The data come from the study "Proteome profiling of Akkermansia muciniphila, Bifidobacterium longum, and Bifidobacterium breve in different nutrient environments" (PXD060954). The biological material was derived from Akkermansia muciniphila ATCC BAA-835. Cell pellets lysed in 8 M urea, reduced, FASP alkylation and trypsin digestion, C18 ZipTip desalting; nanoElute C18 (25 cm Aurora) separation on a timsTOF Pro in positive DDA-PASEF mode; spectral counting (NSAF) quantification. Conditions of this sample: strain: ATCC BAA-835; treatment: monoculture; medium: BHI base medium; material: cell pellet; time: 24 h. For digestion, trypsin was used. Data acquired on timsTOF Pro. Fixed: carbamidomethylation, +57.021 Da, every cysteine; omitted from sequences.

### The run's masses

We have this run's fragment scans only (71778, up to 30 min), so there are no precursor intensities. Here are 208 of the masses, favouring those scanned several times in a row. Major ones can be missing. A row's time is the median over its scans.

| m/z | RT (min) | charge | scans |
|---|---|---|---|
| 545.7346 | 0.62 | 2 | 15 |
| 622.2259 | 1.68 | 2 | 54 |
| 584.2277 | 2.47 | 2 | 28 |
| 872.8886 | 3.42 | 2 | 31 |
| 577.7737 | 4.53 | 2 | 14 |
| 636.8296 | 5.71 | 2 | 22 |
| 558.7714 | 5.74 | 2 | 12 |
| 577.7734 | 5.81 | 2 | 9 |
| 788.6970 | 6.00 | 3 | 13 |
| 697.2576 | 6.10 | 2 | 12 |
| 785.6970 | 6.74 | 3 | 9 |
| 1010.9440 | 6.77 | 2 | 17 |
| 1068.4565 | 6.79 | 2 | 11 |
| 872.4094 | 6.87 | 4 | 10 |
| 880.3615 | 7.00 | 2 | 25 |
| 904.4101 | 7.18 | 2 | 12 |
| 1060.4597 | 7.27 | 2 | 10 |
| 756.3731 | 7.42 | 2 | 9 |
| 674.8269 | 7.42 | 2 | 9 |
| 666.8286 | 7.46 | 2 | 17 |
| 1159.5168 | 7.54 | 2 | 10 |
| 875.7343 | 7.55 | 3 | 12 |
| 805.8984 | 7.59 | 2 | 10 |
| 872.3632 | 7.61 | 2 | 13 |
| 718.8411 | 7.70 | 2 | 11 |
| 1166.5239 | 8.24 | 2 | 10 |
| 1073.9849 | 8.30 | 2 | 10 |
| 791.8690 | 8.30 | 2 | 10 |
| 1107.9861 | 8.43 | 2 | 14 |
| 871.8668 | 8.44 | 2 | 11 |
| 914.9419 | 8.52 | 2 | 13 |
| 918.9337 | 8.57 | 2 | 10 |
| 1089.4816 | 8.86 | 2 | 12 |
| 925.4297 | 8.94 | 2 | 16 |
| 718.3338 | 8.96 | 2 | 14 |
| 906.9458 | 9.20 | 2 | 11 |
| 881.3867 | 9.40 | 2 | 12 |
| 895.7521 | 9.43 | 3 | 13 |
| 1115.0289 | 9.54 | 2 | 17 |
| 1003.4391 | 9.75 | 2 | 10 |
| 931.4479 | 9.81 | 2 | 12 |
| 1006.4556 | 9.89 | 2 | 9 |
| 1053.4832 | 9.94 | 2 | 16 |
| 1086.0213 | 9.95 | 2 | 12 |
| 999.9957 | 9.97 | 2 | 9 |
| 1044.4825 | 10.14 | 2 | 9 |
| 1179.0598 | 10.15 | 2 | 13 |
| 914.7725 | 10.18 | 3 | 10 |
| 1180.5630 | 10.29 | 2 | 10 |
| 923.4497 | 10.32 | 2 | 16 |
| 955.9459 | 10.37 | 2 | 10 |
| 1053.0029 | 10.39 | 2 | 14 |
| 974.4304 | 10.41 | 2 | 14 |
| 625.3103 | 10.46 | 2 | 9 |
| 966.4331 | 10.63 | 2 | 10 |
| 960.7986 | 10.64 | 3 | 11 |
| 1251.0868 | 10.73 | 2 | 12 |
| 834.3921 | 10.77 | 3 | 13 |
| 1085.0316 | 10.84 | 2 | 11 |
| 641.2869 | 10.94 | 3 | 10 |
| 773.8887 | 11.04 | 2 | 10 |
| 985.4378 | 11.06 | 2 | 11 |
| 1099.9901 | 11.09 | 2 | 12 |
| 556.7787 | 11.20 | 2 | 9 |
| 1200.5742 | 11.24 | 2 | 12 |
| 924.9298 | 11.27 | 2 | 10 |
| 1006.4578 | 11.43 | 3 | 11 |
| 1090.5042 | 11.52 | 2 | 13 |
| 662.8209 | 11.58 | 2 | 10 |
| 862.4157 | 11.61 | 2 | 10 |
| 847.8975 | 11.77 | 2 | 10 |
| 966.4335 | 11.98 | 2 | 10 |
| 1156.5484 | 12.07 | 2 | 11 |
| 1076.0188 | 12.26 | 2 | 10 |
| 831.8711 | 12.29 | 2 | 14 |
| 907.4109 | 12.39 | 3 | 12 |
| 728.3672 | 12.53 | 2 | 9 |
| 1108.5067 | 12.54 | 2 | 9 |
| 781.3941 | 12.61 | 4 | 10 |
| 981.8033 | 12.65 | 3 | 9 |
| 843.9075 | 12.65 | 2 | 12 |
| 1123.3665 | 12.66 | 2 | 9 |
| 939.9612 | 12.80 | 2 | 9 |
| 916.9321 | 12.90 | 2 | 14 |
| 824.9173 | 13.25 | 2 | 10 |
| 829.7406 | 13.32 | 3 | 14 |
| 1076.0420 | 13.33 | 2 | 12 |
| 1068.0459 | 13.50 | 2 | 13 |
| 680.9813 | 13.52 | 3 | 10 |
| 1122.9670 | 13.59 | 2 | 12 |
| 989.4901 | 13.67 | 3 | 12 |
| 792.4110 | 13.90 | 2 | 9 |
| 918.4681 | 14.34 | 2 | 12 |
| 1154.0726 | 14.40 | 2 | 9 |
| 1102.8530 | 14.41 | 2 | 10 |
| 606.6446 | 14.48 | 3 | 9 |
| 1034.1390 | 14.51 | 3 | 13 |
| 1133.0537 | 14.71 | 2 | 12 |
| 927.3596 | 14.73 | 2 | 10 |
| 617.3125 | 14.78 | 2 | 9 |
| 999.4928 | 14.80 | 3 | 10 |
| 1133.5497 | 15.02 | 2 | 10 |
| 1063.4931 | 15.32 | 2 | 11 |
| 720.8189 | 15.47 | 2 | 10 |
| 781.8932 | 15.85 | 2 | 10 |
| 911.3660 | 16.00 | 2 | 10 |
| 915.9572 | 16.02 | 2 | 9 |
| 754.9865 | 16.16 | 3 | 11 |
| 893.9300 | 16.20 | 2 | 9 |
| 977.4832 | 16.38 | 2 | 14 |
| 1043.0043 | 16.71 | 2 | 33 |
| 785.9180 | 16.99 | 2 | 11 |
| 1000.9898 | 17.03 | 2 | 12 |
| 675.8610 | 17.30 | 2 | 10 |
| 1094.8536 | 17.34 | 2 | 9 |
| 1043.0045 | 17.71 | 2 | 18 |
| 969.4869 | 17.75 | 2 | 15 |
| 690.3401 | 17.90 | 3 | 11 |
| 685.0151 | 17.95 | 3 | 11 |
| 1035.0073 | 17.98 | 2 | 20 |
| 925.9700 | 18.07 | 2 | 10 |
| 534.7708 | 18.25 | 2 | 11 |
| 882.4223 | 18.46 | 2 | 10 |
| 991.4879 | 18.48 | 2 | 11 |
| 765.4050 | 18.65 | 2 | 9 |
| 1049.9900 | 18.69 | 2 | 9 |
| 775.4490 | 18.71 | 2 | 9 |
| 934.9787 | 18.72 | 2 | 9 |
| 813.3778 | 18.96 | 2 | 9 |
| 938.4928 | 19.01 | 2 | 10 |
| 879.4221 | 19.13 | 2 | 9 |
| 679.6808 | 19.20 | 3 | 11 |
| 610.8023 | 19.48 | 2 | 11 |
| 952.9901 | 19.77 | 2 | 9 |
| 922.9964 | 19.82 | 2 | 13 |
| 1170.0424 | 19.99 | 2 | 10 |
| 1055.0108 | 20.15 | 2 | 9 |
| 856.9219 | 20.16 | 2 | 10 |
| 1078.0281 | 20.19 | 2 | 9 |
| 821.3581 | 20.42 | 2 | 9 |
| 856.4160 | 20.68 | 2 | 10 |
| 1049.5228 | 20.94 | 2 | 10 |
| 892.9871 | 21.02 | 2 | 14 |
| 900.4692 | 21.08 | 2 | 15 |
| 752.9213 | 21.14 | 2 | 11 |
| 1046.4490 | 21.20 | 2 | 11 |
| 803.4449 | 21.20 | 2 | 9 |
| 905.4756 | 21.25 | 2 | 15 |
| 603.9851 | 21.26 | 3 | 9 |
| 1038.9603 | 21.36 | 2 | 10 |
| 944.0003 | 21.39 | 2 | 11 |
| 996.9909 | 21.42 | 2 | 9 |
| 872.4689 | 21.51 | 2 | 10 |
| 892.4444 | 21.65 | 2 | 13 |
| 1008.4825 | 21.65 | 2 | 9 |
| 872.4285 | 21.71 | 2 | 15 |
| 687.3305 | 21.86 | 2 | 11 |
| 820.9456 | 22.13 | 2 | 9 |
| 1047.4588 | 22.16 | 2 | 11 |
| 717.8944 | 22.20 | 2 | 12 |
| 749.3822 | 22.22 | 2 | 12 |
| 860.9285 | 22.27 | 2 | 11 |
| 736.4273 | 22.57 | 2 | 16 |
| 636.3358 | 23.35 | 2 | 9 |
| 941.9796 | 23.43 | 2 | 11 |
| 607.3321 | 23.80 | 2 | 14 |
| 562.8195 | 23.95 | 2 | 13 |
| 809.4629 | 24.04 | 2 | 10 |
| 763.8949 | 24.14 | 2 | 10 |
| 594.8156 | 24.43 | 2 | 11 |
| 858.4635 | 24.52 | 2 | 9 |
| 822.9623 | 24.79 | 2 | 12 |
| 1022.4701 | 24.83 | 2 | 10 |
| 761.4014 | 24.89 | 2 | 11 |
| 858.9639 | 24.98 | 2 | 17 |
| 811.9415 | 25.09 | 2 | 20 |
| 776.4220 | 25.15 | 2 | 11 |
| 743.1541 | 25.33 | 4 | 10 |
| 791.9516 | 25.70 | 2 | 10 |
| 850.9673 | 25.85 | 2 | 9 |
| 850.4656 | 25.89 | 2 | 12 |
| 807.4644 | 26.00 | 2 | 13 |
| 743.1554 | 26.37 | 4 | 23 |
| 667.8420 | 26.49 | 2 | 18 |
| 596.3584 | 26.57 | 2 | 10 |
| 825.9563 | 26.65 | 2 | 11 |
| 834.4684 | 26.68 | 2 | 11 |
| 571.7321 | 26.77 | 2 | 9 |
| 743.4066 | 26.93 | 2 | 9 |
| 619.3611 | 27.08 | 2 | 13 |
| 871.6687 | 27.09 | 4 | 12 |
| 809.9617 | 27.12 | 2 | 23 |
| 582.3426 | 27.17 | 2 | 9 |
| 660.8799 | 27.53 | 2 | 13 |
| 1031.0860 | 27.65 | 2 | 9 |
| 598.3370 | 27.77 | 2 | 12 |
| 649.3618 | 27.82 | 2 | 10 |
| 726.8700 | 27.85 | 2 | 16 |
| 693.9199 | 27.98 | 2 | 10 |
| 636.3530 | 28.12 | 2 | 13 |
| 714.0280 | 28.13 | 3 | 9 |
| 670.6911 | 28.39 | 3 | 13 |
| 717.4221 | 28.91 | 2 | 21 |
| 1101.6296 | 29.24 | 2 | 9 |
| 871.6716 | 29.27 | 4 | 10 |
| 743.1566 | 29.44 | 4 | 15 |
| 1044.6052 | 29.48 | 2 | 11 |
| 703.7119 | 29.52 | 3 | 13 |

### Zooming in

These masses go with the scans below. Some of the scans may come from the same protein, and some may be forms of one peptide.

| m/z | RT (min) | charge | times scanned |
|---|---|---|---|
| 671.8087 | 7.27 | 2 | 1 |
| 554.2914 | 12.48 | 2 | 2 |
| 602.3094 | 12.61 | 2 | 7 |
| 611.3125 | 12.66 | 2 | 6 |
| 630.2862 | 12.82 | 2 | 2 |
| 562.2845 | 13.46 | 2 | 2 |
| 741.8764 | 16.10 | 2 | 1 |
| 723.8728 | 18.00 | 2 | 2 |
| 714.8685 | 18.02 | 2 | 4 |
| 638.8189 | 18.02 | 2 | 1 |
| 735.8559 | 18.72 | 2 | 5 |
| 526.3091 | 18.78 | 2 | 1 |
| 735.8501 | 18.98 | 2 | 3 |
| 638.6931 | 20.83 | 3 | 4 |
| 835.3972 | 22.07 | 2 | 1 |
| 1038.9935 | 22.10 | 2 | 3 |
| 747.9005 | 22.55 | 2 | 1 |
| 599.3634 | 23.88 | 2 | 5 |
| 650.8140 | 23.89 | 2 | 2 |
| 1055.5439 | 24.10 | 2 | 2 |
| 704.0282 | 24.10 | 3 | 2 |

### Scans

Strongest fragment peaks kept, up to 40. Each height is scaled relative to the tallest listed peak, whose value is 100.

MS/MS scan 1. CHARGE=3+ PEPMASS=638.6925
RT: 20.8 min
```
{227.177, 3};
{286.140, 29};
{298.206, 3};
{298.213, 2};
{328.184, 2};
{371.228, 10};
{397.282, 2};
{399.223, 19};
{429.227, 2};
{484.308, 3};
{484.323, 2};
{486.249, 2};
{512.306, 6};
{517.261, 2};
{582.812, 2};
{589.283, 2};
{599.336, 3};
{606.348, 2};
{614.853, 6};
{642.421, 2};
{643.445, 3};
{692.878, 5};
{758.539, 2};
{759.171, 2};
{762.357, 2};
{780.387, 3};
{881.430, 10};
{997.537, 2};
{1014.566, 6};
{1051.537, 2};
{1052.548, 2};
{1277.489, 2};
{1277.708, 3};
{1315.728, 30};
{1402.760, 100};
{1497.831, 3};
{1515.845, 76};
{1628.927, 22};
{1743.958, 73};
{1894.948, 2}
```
Matched peaks:
ion	m/z
y13	1402.760
y14	1515.845
y16	1743.958
y12	1315.728
b3	286.140
y15	1628.927
b4	399.223
a4	371.228
y9	1014.566
y11²⁺	614.853
b5	512.306
y13-H2O²⁺	692.878
y14-H2O	1497.831
a5	484.308
b6	599.336
int. VDI	328.184
y9-NH3	997.537
Ranking:
1. AVDIISSTLAEGDRVVIR (0.90)
Likely interfering peptide: LLAVTEESLFR/2 at m/z 639.36, with b3 298.213, b4 397.282, y6 780.387, y7 881.430, y9 1051.537

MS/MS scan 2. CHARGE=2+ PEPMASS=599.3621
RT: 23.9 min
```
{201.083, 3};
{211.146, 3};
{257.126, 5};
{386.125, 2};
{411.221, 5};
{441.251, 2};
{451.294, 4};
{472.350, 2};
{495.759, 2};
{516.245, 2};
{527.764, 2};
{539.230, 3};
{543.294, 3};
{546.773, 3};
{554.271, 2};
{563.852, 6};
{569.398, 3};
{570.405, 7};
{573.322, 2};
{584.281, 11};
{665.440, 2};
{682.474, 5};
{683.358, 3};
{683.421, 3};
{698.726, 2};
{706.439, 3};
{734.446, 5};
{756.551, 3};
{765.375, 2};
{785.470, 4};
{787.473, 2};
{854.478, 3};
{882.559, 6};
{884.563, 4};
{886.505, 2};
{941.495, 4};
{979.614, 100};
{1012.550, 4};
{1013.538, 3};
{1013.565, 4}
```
Matched peaks:
ion	m/z
y9	979.614
y8	882.559
y10²⁺	563.852
int. PAEL	411.221
y6	682.474
y5	569.398
b5	516.245
y4	472.350
Ranking:
1. AFPAELPLLVK (0.99)

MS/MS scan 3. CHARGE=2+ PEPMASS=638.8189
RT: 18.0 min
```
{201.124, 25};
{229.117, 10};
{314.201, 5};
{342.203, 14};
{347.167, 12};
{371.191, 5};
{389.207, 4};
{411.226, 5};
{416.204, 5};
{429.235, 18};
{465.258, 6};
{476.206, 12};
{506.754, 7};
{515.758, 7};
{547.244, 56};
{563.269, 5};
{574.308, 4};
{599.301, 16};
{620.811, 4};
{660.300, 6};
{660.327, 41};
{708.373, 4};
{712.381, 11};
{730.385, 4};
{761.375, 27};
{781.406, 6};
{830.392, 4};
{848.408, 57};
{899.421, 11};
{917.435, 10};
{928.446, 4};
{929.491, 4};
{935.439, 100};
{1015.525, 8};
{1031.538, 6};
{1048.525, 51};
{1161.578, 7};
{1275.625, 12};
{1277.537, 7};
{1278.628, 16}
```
Matched peaks:
ion	m/z
y9	935.439
y8	848.408
y5	547.244
y10	1048.525
y6	660.327
y7	761.375
a2	201.124
b4	429.235
b6-H2O	599.301
b3	342.203
y4	476.206
y3	347.167
b7-H2O	712.381
y9-H2O	917.435
b2	229.117
y10-H2O²⁺	515.758
b4-H2O	411.226
int. LAEG	371.191
y8-H2O	830.392
Ranking:
1. DIISSTLAEGDR (0.99)

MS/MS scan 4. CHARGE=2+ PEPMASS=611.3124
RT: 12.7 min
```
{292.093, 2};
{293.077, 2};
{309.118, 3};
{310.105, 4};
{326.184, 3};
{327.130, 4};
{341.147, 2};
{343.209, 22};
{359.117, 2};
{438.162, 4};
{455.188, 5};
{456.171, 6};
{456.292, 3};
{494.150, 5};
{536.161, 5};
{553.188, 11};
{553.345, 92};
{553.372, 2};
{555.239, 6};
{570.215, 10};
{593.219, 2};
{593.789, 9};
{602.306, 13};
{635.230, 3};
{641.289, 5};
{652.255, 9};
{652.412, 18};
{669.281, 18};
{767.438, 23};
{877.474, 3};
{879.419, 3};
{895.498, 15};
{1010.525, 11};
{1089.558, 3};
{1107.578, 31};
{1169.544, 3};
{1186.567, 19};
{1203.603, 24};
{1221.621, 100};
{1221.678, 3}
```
Matched peaks:
ion	m/z
prec	1221.621
y5	553.345
y10	1107.578
y7	767.438
y3	343.209
y6	652.412
b6	669.281
y8	895.498
prec-H2O²⁺	602.306
y9	1010.525
b5-NH3	553.188
b5	570.215
b6-NH3	652.255
int. PDQDV	555.239
int. PDQD	456.171
a6	641.289
b4	455.188
b4-NH3	438.162
b3-NH3	310.105
b3	327.130
b8	879.419
y10-H2O	1089.558
y3-NH3	326.184
b3-H2O	309.118
y4	456.292
int. DQD	359.117
int. PDQ	341.147
Ranking:
1. NPDQDVPIPAR (0.99)

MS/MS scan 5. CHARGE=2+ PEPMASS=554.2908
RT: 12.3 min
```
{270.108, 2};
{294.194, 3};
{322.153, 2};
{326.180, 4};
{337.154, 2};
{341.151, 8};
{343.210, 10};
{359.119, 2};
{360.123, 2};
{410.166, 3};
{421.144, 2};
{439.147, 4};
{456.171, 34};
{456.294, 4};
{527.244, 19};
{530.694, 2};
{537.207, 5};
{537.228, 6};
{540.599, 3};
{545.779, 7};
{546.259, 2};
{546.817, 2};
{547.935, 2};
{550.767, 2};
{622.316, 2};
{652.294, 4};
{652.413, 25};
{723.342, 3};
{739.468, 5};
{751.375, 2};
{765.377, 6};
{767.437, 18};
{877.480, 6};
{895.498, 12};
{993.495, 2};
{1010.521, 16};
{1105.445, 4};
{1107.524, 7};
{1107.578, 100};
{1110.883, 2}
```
Relative to scan 4, the neutral mass is about 114.04 Da lighter. Shared peaks include scan 4's y3, y4, y6, y7, y8 and y9. Shifted by that mass: scan 4's b4 to 341.151 (b3 here), b5 to 456.171 (b4 here), b8 to 765.377 (b7 here).
Matched peaks:
ion	m/z
prec	1107.578
b4	456.171
y6	652.413
y7	767.437
y9	1010.521
y8	895.498
y3	343.210
b3	341.151
prec-NH3²⁺	545.779
b5-H2O	537.228
b7	765.377
y8-H2O	877.480
b4-NH3	439.147
b6	652.294
y4	456.294
y3-NH3	326.180
int. DQD	359.119
y9-NH3	993.495
Ranking:
1. PDQDVPIPAR (0.99)

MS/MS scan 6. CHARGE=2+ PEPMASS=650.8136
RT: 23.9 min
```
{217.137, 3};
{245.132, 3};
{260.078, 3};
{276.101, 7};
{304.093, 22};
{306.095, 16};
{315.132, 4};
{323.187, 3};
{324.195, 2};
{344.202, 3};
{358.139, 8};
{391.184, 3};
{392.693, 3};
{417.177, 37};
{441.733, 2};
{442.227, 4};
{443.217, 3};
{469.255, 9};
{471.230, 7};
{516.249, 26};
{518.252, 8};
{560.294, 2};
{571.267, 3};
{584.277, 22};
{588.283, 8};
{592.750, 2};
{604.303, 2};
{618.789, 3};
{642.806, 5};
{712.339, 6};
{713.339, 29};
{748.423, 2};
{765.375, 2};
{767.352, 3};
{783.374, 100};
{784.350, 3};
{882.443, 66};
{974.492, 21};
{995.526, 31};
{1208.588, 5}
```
Matched peaks: no assignments
Ranking: none found

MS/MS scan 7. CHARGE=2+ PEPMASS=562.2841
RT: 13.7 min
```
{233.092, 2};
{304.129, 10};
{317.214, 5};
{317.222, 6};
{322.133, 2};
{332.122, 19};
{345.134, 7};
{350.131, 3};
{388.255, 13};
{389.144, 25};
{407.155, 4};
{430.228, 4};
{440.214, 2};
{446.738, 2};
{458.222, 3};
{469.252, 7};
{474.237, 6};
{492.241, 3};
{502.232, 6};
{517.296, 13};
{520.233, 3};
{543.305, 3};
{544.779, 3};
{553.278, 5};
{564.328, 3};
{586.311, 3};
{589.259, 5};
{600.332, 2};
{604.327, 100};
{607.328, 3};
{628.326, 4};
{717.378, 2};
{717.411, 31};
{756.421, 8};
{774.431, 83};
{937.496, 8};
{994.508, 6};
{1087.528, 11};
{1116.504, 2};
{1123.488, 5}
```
Matched peaks:
ion	m/z
y6	604.327
y8	774.431
y7	717.411
b4-H2O	389.144
b3-H2O	332.122
y4	388.255
y5	517.296
y9	937.496
y8-H2O	756.421
y9²⁺	469.252
y10	994.508
b5-H2O	502.232
prec-H2O²⁺	553.278
b6-H2O	589.259
b4	407.155
y6-H2O	586.311
a5	492.241
b5	520.233
b3	350.131
Ranking:
1. EGYGLSEAGIK (0.99)

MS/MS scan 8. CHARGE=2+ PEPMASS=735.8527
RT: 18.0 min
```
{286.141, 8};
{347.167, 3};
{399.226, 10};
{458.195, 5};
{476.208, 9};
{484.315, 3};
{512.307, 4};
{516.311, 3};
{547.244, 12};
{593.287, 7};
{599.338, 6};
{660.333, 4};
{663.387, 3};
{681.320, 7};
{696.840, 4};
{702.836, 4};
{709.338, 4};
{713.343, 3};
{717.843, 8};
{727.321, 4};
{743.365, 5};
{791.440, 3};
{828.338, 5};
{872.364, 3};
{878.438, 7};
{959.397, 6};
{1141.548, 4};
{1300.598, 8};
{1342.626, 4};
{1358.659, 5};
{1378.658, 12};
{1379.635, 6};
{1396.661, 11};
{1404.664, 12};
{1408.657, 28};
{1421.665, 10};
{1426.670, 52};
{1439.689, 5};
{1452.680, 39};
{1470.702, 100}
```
Matched peaks: no assignments
Ranking: no peptide assigned

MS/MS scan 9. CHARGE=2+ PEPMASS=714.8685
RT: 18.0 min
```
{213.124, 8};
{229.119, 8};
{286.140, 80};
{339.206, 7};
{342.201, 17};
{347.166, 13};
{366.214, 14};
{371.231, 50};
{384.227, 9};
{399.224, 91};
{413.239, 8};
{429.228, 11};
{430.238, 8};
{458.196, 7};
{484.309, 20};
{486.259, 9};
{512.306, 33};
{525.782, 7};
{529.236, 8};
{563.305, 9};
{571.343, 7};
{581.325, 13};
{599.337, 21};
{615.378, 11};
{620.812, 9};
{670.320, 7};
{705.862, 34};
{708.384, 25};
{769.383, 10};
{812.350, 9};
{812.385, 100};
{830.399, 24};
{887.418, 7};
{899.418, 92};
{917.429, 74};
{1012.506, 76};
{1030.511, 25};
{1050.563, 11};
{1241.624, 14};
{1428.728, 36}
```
Relative to scan 1, the neutral mass is about 485.33 Da lighter. Shared peaks include that scan's b3, b4, b5 and b6. Shifted by that mass: that scan's y9 to 529.236 (y5 here), y12 to 830.399 (y8 here), y13 to 917.429 (y9 here), y14 to 1030.511 (y10 here).
Matched peaks:
ion	m/z
y8-H2O	812.385
y9-H2O	899.418
b4	399.224
b3	286.140
y10-H2O	1012.506
y9	917.429
a4	371.231
prec	1428.728
prec-H2O²⁺	705.862
b5	512.306
y10	1030.511
y8	830.399
b6	599.337
a5	484.309
int. DII	342.201
b6-H2O	581.325
y3	347.166
y12-H2O²⁺	620.812
y5	529.236
int. DI	229.119
a6	571.343
y4	458.196
Ranking:
1. AVDIISSTLAE(-h2o)GDR (0.75)
2. AVDIISST(-h2o)LAEGDR (0.05)
3. something unlisted (0.20)

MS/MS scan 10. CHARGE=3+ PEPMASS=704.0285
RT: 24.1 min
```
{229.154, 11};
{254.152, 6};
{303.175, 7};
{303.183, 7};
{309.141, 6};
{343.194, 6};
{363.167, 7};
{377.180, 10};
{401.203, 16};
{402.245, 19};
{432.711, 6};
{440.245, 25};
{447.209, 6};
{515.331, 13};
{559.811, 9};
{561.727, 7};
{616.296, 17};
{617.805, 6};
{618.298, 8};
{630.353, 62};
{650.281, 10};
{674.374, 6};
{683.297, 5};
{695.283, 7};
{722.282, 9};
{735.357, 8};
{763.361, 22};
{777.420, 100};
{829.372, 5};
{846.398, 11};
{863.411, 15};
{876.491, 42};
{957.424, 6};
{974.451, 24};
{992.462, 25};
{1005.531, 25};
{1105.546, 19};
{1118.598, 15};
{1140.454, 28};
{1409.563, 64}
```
Matched peaks:
ion	m/z
y6	777.420
y5	630.353
y7	876.491
y8	1005.531
b9	992.462
b9-H2O	974.451
b7	763.361
y3	402.245
b10	1105.546
b6	616.296
b4	401.203
y9	1118.598
y4	515.331
b8-H2O	846.398
int. FTQ	377.180
y9²⁺	559.811
y2	303.175
int. TNF	363.167
b3-H2O	254.152
int. TQI	343.194
y11²⁺	674.374
Ranking:
1. ISAETNFTQIEVFDIVQR (0.99)

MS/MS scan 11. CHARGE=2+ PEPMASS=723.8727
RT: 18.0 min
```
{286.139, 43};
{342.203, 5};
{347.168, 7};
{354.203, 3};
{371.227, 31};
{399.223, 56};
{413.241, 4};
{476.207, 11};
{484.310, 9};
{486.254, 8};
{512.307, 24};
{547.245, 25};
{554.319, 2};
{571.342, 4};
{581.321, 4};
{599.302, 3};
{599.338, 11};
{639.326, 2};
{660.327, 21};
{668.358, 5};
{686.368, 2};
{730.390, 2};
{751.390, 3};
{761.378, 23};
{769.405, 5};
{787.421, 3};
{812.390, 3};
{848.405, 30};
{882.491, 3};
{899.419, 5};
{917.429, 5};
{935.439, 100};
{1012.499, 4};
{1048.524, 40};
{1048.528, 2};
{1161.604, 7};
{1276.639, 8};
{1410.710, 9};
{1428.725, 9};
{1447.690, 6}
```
Relative to scan 3, this peptide measures about 170.11 Da heavier. Recurring here: that scan's y3, y4, y5, y6, y7, y8, y9 and y10. Shifted by that mass: that scan's b2 to 399.223 (b4 here), b3 to 512.307 (b5 here), b4 to 599.338 (b6 here).
Matched peaks:
ion	m/z
y9	935.439
b4	399.223
b3	286.139
a4	371.227
y8	848.405
y5	547.245
b5	512.307
y7	761.378
y6	660.327
y4	476.207
b6	599.338
a5	484.310
y12	1276.639
y11	1161.604
y3	347.168
y9-H2O	917.429
b8-H2O	769.405
int. DII	342.203
b7-H2O	668.358
b6-H2O	581.321
a6	571.342
b9-H2O	882.491
b8	787.421
y10	1048.528
b7	686.368
Ranking:
1. AVDIISSTLAEGDR (0.99)

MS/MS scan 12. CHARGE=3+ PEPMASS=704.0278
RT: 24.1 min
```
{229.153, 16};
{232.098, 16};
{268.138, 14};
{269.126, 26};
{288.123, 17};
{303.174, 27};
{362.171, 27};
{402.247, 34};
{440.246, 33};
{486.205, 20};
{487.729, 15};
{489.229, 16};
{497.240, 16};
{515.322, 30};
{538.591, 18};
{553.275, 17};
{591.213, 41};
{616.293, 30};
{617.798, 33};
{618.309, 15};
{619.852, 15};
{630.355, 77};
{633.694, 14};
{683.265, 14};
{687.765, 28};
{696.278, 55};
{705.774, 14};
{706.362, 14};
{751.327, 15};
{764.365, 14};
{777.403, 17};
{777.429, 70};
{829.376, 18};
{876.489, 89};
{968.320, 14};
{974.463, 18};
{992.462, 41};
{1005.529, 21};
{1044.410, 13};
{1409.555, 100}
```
Same precursor as scan 10 and at about the same time. The peaks in common include scan 10's b9, y2, y3, y4, y5, y6, y7 and y8.
Matched peaks:
ion	m/z
y7	876.489
y5	630.355
y6	777.429
b9	992.462
y3	402.247
y4	515.322
b6	616.293
y2	303.174
int. VFD	362.171
y8	1005.529
b9-H2O	974.463
Ranking:
1. ISAETNFTQIEVFDIVQR (0.99)

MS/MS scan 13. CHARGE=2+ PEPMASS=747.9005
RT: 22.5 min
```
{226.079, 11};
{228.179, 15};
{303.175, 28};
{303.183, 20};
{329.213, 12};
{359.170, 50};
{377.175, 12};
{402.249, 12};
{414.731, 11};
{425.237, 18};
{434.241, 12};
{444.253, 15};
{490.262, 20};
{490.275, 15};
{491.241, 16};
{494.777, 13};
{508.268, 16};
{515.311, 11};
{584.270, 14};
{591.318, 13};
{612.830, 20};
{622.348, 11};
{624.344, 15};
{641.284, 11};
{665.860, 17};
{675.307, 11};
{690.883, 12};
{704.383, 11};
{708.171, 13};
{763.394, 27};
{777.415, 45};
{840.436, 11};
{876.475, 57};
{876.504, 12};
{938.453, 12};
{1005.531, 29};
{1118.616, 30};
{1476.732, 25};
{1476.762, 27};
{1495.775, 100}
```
Compared with scan 12, the neutral mass is about 615.28 Da lighter. The peaks in common include that scan's y2, y3, y6, y7 and y8.
Matched peaks:
ion	m/z
b3-H2O	359.170
y6	777.415
y9	1118.616
y8	1005.531
y2	303.175
b4	490.262
y11-NH3²⁺	665.860
y3	402.249
b3	377.175
y7	876.504
Ranking:
1. FTQIEVFDIVQR (0.99)

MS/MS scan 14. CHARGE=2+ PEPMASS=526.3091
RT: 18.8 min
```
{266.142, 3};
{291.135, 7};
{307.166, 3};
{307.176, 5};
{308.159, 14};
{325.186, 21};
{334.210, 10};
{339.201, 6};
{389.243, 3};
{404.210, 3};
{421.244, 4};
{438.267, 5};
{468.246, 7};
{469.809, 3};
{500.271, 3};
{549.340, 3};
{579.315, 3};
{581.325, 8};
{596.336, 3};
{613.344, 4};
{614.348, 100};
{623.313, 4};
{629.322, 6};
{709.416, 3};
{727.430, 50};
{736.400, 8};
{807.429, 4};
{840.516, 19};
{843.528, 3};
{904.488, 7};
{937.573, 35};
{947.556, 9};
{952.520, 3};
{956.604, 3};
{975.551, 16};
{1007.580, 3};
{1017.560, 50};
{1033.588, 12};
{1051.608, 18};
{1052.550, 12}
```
Matched peaks: no assignments
Ranking: unknown

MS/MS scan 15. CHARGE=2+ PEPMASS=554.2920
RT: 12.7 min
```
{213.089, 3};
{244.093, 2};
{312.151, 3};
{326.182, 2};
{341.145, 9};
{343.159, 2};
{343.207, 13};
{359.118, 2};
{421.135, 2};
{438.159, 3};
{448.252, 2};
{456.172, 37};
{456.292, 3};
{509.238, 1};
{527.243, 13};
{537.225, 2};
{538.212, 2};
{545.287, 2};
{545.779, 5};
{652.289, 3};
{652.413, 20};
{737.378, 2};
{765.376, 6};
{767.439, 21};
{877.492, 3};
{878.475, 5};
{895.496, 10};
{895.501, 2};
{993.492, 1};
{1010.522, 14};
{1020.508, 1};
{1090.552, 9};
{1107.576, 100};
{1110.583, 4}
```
Same precursor as scan 5 and at about the same time. Shared peaks include scan 5's b6, b7, y3, y4, y6, y7, y8 and y9.
Matched peaks:
ion	m/z
prec	1107.576
b4	456.172
y7	767.439
y6	652.413
y9	1010.522
y3	343.207
b3	341.145
b7	765.376
y8-NH3	878.475
prec-NH3²⁺	545.779
y4	456.292
y8-H2O	877.492
b4-H2O	438.159
b2	213.089
b6	652.289
b5-H2O	537.225
prec-H2O²⁺	545.287
int. DQD	359.118
b5-NH3	538.212
y3-NH3	326.182
a7	737.378
y8²⁺	448.252
int. QDV	343.159
int. DQ	244.093
y8	895.501
y9-NH3	993.492
Ranking:
1. PDQDVPIPAR (0.99)

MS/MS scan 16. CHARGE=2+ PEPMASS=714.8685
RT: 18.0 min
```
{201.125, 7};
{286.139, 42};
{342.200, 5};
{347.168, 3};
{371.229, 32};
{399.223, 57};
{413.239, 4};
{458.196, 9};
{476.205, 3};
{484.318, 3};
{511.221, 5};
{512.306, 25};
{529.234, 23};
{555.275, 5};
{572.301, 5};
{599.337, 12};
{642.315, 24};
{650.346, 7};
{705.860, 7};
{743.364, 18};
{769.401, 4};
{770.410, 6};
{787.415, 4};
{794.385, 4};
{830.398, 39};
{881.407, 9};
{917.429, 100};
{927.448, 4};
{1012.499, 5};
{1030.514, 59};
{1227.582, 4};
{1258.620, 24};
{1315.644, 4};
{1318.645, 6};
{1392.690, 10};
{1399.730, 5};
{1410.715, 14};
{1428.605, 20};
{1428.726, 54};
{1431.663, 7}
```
Compared with scan 11, the neutral mass is about 18.01 Da lighter. Shared peaks include scan 11's b3, b4, b5, b6, b8 and y3. Shifted by that mass: that scan's y4 to 458.196, y5 to 529.234, y6 to 642.315, y7 to 743.364, y8 to 830.398.
Matched peaks:
ion	m/z
y9	917.429
y10	1030.514
b4	399.223
prec	1428.726
b3	286.139
y8	830.398
a4	371.229
b5	512.306
y6	642.315
y12	1258.620
y5	529.234
y7	743.364
b6	599.337
y4	458.196
prec-H2O²⁺	705.860
y5-H2O	511.221
y11²⁺	572.301
y10-H2O	1012.499
int. DII	342.200
b8	787.415
b8-H2O	769.401
y3	347.168
Ranking:
1. AVDIISSTLAE(-h2o)GDR (0.75)
2. AVDIISSTLAEGD(-h2o)R (0.10)
3. something unlisted (0.15)

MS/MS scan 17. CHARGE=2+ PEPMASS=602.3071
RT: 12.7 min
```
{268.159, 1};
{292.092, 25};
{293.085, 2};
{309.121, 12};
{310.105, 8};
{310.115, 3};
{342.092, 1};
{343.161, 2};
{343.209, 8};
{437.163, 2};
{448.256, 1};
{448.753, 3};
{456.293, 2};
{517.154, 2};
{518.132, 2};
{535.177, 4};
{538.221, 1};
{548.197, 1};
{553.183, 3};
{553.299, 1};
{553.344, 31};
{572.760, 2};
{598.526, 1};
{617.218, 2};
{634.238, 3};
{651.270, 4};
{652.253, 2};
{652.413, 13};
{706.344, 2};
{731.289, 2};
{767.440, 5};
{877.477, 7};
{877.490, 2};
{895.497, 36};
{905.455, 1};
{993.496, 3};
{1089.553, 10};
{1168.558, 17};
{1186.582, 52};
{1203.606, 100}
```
Relative to scan 4, this peptide measures about 18.01 Da lighter. Recurring here: that scan's y3, y4, y5, y6, y7 and y8. Shifted by that mass: that scan's b3 to 309.121, b6 to 651.270.
Matched peaks:
ion	m/z
prec	1203.606
y8	895.497
y5	553.344
b3-NH3	292.092
y6	652.413
b3	309.121
y3	343.209
y7	767.440
b5-NH3	535.177
b6	651.270
int. QDV	343.161
y8-H2O	877.490
y4	456.293
y8²⁺	448.256
Ranking:
1. NPD(-h2o)QDVPIPAR (0.70)
2. something unlisted (0.30)

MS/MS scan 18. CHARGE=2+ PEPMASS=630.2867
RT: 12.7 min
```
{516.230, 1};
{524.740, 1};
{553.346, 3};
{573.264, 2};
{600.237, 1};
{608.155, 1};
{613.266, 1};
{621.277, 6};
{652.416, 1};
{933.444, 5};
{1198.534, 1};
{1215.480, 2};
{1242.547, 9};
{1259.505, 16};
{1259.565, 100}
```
Matched peaks:
ion	m/z
prec	1259.565
prec-H2O²⁺	621.277
y8	933.444
y5	553.346
y10²⁺	573.264
y9-NH3²⁺	516.230
b5	608.155
y9²⁺	524.740
y6	652.416
Ranking:
1. NPDQDVPIPAR, carrying a calcium ion in place of two protons (+37.947 Da) at an undetermined site (0.40)
2. something unlisted (0.60)

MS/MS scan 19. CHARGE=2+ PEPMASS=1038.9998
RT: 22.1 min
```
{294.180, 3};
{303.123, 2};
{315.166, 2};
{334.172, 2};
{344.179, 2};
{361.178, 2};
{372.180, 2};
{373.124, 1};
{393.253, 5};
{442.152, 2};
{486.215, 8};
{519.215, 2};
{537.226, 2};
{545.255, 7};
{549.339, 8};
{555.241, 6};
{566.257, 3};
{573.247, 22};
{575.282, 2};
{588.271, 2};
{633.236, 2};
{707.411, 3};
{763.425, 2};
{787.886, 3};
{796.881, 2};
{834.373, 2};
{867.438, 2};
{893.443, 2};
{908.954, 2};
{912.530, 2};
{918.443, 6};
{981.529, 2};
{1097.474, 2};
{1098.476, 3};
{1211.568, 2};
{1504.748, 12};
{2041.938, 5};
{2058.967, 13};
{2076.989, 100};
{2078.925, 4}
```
Matched peaks:
ion	m/z
prec	2076.989
b5	573.247
y13	1504.748
b4	486.215
y5	549.339
a5	545.255
b5-H2O	555.241
y3	393.253
y7	707.411
y2	294.180
y14-NH3²⁺	787.886
y8	867.438
a3	344.179
int. SAGV	315.166
b3	372.180
b9	1097.474
Ranking:
1. IEENSPYTYLCSAGVVFK (0.99)

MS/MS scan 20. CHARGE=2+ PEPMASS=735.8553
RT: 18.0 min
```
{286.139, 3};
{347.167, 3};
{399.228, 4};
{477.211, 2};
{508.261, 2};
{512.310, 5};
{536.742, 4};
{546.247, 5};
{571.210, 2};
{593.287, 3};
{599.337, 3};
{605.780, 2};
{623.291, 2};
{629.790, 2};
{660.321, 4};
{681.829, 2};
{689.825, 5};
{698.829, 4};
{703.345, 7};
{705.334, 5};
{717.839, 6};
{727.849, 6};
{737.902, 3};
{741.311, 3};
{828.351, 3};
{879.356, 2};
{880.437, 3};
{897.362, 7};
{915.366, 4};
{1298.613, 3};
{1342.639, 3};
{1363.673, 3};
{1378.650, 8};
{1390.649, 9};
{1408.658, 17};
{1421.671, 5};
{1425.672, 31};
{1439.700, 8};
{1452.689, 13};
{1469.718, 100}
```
Matched peaks:
ion	m/z
b5	512.310
b4	399.228
y10²⁺	536.742
y11²⁺	593.287
b3	286.139
y3	347.167
b6	599.337
y5	571.210
Ranking:
1. AVDIISSTLAEGDR with an aluminium ion in place of three protons (+23.958 Da); the site is not settled (0.40)
2. something unlisted (0.60)

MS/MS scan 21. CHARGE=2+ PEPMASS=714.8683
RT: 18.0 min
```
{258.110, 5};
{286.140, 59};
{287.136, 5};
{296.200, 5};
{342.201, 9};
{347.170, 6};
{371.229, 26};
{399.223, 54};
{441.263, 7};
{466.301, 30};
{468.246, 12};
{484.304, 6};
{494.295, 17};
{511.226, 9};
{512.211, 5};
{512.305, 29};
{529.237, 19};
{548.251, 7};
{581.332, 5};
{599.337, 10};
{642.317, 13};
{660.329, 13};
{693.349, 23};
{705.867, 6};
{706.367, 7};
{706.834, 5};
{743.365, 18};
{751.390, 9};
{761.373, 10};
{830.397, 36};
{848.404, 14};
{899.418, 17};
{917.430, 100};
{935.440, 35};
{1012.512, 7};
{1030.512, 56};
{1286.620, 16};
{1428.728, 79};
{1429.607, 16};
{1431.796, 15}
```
Relative to scan 11, the neutral mass is about 18.01 Da lighter. Shared peaks include scan 11's b3, b4, b5, b6 and y3. Shifted by that mass: scan 11's y5 to 529.237, y6 to 642.317, y7 to 743.365, y8 to 830.397, y9 to 917.430.
Matched peaks:
ion	m/z
y9	917.430
prec	1428.728
b3	286.140
y10	1030.512
b4	399.223
y8	830.397
b5	512.305
a4	371.229
y5	529.237
y7	743.365
b5-H2O	494.295
y9-H2O	899.418
y6	642.317
b6	599.337
int. DII	342.201
y5-H2O	511.226
y10-H2O	1012.512
prec-H2O²⁺ isotope	706.367
prec-H2O²⁺	705.867
y3	347.170
b6-H2O	581.332
y5-NH3	512.211
Ranking:
1. AVDIISSTLAE(-h2o)GDR (0.70)
2. AVDIISSTLAEGD(-h2o)R (0.15)
3. something unlisted (0.15)

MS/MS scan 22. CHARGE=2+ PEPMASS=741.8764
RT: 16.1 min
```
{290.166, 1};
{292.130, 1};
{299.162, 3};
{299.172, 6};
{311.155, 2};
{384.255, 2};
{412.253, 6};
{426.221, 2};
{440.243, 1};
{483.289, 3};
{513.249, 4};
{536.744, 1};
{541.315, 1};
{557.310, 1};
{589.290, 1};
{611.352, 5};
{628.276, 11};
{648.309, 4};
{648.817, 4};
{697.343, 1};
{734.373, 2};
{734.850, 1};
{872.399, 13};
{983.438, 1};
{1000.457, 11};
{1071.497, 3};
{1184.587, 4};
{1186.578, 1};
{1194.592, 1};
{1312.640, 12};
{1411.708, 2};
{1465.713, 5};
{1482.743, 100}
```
Matched peaks:
ion	m/z
prec	1482.743
y7	872.399
y11	1312.640
y5	628.276
y8	1000.457
b3	299.172
b4	412.253
b6	611.352
y11-NH3²⁺ isotope	648.817
y10	1184.587
y4	513.249
y11-NH3²⁺	648.309
b5	483.289
y9	1071.497
y3	426.221
y12	1411.708
b11-NH3²⁺	589.290
b11	1194.592
y12-H2O²⁺	697.343
y8-NH3	983.438
Ranking:
1. AVQLAQMLDSHNR (0.99)

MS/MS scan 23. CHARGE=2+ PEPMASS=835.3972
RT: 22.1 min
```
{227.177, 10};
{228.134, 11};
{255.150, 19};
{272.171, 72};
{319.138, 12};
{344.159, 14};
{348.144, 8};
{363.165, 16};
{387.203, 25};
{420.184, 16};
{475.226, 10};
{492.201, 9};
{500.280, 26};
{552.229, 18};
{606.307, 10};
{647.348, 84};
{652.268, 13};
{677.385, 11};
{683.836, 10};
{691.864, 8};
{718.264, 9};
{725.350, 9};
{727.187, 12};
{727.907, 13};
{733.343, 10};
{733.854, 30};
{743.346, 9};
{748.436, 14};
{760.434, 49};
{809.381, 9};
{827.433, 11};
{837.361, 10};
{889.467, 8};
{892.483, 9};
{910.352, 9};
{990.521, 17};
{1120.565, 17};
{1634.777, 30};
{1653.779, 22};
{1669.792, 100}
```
Matched peaks:
ion	m/z
y5	647.348
y2	272.171
y6	760.434
y4	500.280
y3	387.203
y8	990.521
b5	420.184
b4	363.165
y13²⁺	733.343
b9	910.352
y7	889.467
Ranking:
1. GFTGGMETELFLDPR (0.99)

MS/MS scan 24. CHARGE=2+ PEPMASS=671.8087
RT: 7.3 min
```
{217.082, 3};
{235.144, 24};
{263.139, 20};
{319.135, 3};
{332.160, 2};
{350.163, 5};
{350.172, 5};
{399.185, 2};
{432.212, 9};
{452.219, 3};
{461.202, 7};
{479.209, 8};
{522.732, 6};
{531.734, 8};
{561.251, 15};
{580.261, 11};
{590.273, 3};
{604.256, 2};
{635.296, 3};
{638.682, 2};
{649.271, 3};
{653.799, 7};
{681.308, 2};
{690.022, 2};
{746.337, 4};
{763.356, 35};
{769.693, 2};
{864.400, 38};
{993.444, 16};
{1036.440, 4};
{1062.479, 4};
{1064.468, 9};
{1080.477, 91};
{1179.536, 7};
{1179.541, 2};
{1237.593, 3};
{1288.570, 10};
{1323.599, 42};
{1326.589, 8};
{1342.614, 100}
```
Matched peaks:
ion	m/z
prec	1342.614
y9	1080.477
y7	864.400
y6	763.356
a2	235.144
b2	263.139
y8	993.444
b5	580.261
y3	432.212
b4	479.209
y9-H2O²⁺	531.734
b4-H2O	461.202
b3	350.172
y9-H2O	1062.479
y6-NH3	746.337
y10²⁺	590.273
int. SE	217.082
b6	681.308
b3-H2O	332.160
y10	1179.541
Ranking:
1. YVSETTTEEQR (0.99)

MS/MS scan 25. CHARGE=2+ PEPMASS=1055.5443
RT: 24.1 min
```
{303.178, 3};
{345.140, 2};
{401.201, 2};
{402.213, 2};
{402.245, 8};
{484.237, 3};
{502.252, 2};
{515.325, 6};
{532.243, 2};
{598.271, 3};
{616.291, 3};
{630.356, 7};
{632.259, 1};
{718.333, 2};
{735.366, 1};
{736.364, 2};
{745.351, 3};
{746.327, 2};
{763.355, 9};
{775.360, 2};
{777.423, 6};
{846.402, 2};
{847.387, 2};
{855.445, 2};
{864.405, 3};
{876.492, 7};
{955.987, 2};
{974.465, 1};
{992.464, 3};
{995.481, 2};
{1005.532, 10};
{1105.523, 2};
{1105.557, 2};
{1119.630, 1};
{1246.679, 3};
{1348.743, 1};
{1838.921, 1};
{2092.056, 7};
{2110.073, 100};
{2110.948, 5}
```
Same neutral mass as scan 10, at another charge and at about the same time. The peaks in common include that scan's b10, y2, y3, y4, y5, y6, y7 and y8.
Matched peaks:
ion	m/z
prec	2110.073
y8	1005.532
b7	763.355
y3	402.245
y5	630.356
y7	876.492
y6	777.423
y4	515.325
b9	992.464
b7-H2O	745.351
b6	616.291
y2	303.178
y10	1246.679
b8	864.405
b5-H2O	484.237
b5	502.252
b8-H2O	846.402
b10	1105.557
int. ETN	345.140
y14²⁺	855.445
b7-NH3	746.327
b8-NH3	847.387
b4	401.201
b9-H2O	974.465
y15	1838.921
a7	735.366
Ranking:
1. ISAETNFTQIEVFDIVQR (0.99)

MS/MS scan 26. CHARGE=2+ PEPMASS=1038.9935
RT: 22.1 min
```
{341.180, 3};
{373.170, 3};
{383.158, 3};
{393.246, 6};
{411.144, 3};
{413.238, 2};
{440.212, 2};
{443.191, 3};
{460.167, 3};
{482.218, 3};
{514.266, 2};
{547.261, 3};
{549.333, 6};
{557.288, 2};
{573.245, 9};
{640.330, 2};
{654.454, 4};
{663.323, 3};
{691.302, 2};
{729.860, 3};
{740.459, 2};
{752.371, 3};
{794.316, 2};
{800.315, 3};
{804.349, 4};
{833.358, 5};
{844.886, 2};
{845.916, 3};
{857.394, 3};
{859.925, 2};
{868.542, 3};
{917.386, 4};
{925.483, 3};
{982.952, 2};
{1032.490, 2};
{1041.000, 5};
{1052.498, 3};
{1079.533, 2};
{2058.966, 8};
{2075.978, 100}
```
Same precursor as scan 19 and at about the same time. Recurring here: that scan's b5, y3 and y5.
Matched peaks:
ion	m/z
b5	573.245
y3	393.246
y5	549.333
b7	833.358
b8-NH3	917.386
Ranking:
1. IEENSPYTYLCSAGVVFK (0.60)
2. something unlisted (0.40)

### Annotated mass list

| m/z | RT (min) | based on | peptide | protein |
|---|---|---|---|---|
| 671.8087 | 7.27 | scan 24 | YVSETTTEEQR | Single-stranded-DNA-specific exonuclease RecJ (B2ULA8) |
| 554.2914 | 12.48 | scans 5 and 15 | PDQDVPIPAR | Histone family protein DNA-binding protein (B2UMR7) |
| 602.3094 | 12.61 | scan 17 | NPD(-h2o)QDVPIPAR (uncertain) | Histone family protein DNA-binding protein (B2UMR7), if the peptide is right |
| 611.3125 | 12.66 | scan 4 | NPDQDVPIPAR | Histone family protein DNA-binding protein (B2UMR7) |
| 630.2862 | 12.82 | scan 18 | NPDQDVPIPAR + a calcium ion in place of two protons (+37.947 Da) (site open) (only a guess) | Histone family protein DNA-binding protein (B2UMR7), if the peptide is right |
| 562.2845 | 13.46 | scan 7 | EGYGLSEAGIK | Single-stranded-DNA-specific exonuclease RecJ (B2ULA8) |
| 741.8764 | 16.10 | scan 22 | AVQLAQMLDSHNR | Single-stranded-DNA-specific exonuclease RecJ (B2ULA8) |
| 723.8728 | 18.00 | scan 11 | AVDIISSTLAEGDR | Histone family protein DNA-binding protein (B2UMR7) |
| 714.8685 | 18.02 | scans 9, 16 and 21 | AVDIISSTLAE(-h2o)GDR (uncertain) | Histone family protein DNA-binding protein (B2UMR7), if the peptide is right |
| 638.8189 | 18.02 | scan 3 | DIISSTLAEGDR | Histone family protein DNA-binding protein (B2UMR7) |
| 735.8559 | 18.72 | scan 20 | AVDIISSTLAEGDR and an aluminium ion in place of three protons (+23.958 Da), position not fixed by the fragments (only a guess) | Histone family protein DNA-binding protein (B2UMR7), if the peptide is right |
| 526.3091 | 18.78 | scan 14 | no label | - |
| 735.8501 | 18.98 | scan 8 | no label | - |
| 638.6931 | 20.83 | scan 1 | AVDIISSTLAEGDRVVIR | Histone family protein DNA-binding protein (B2UMR7) |
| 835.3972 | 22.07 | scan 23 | GFTGGMETELFLDPR | Single-stranded-DNA-specific exonuclease RecJ (B2ULA8) |
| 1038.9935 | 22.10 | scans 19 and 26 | IEENSPYTYLCSAGVVFK | Single-stranded-DNA-specific exonuclease RecJ (B2ULA8) |
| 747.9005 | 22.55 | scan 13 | FTQIEVFDIVQR | Histone family protein DNA-binding protein (B2UMR7) |
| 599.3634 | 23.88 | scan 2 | AFPAELPLLVK | Single-stranded-DNA-specific exonuclease RecJ (B2ULA8) |
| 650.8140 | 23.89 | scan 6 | no label | - |
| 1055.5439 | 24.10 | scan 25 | ISAETNFTQIEVFDIVQR | Histone family protein DNA-binding protein (B2UMR7) |
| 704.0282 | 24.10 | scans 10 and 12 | ISAETNFTQIEVFDIVQR | Histone family protein DNA-binding protein (B2UMR7) |

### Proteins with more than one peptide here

- Scans 1, 3, 4, 5, 10, 11, 12, 13, 15, 16, 21 and 25: 7 peptides of Histone family protein DNA-binding protein (Amuc_0281, B2UMR7). These scans cover residues 14-49 and 69-79 of its 101 residues. Scans 9, 17, 18 and 20 may belong here too.
- Scans 2, 7, 19, 22, 23 and 24: 6 peptides of Single-stranded-DNA-specific exonuclease RecJ (Amuc_0051, B2ULA8). These scans cover residues 22-32, 39-53, 121-131, 191-208, 323-335 and 454-464 of its 579 residues. Scan 26 may belong here too.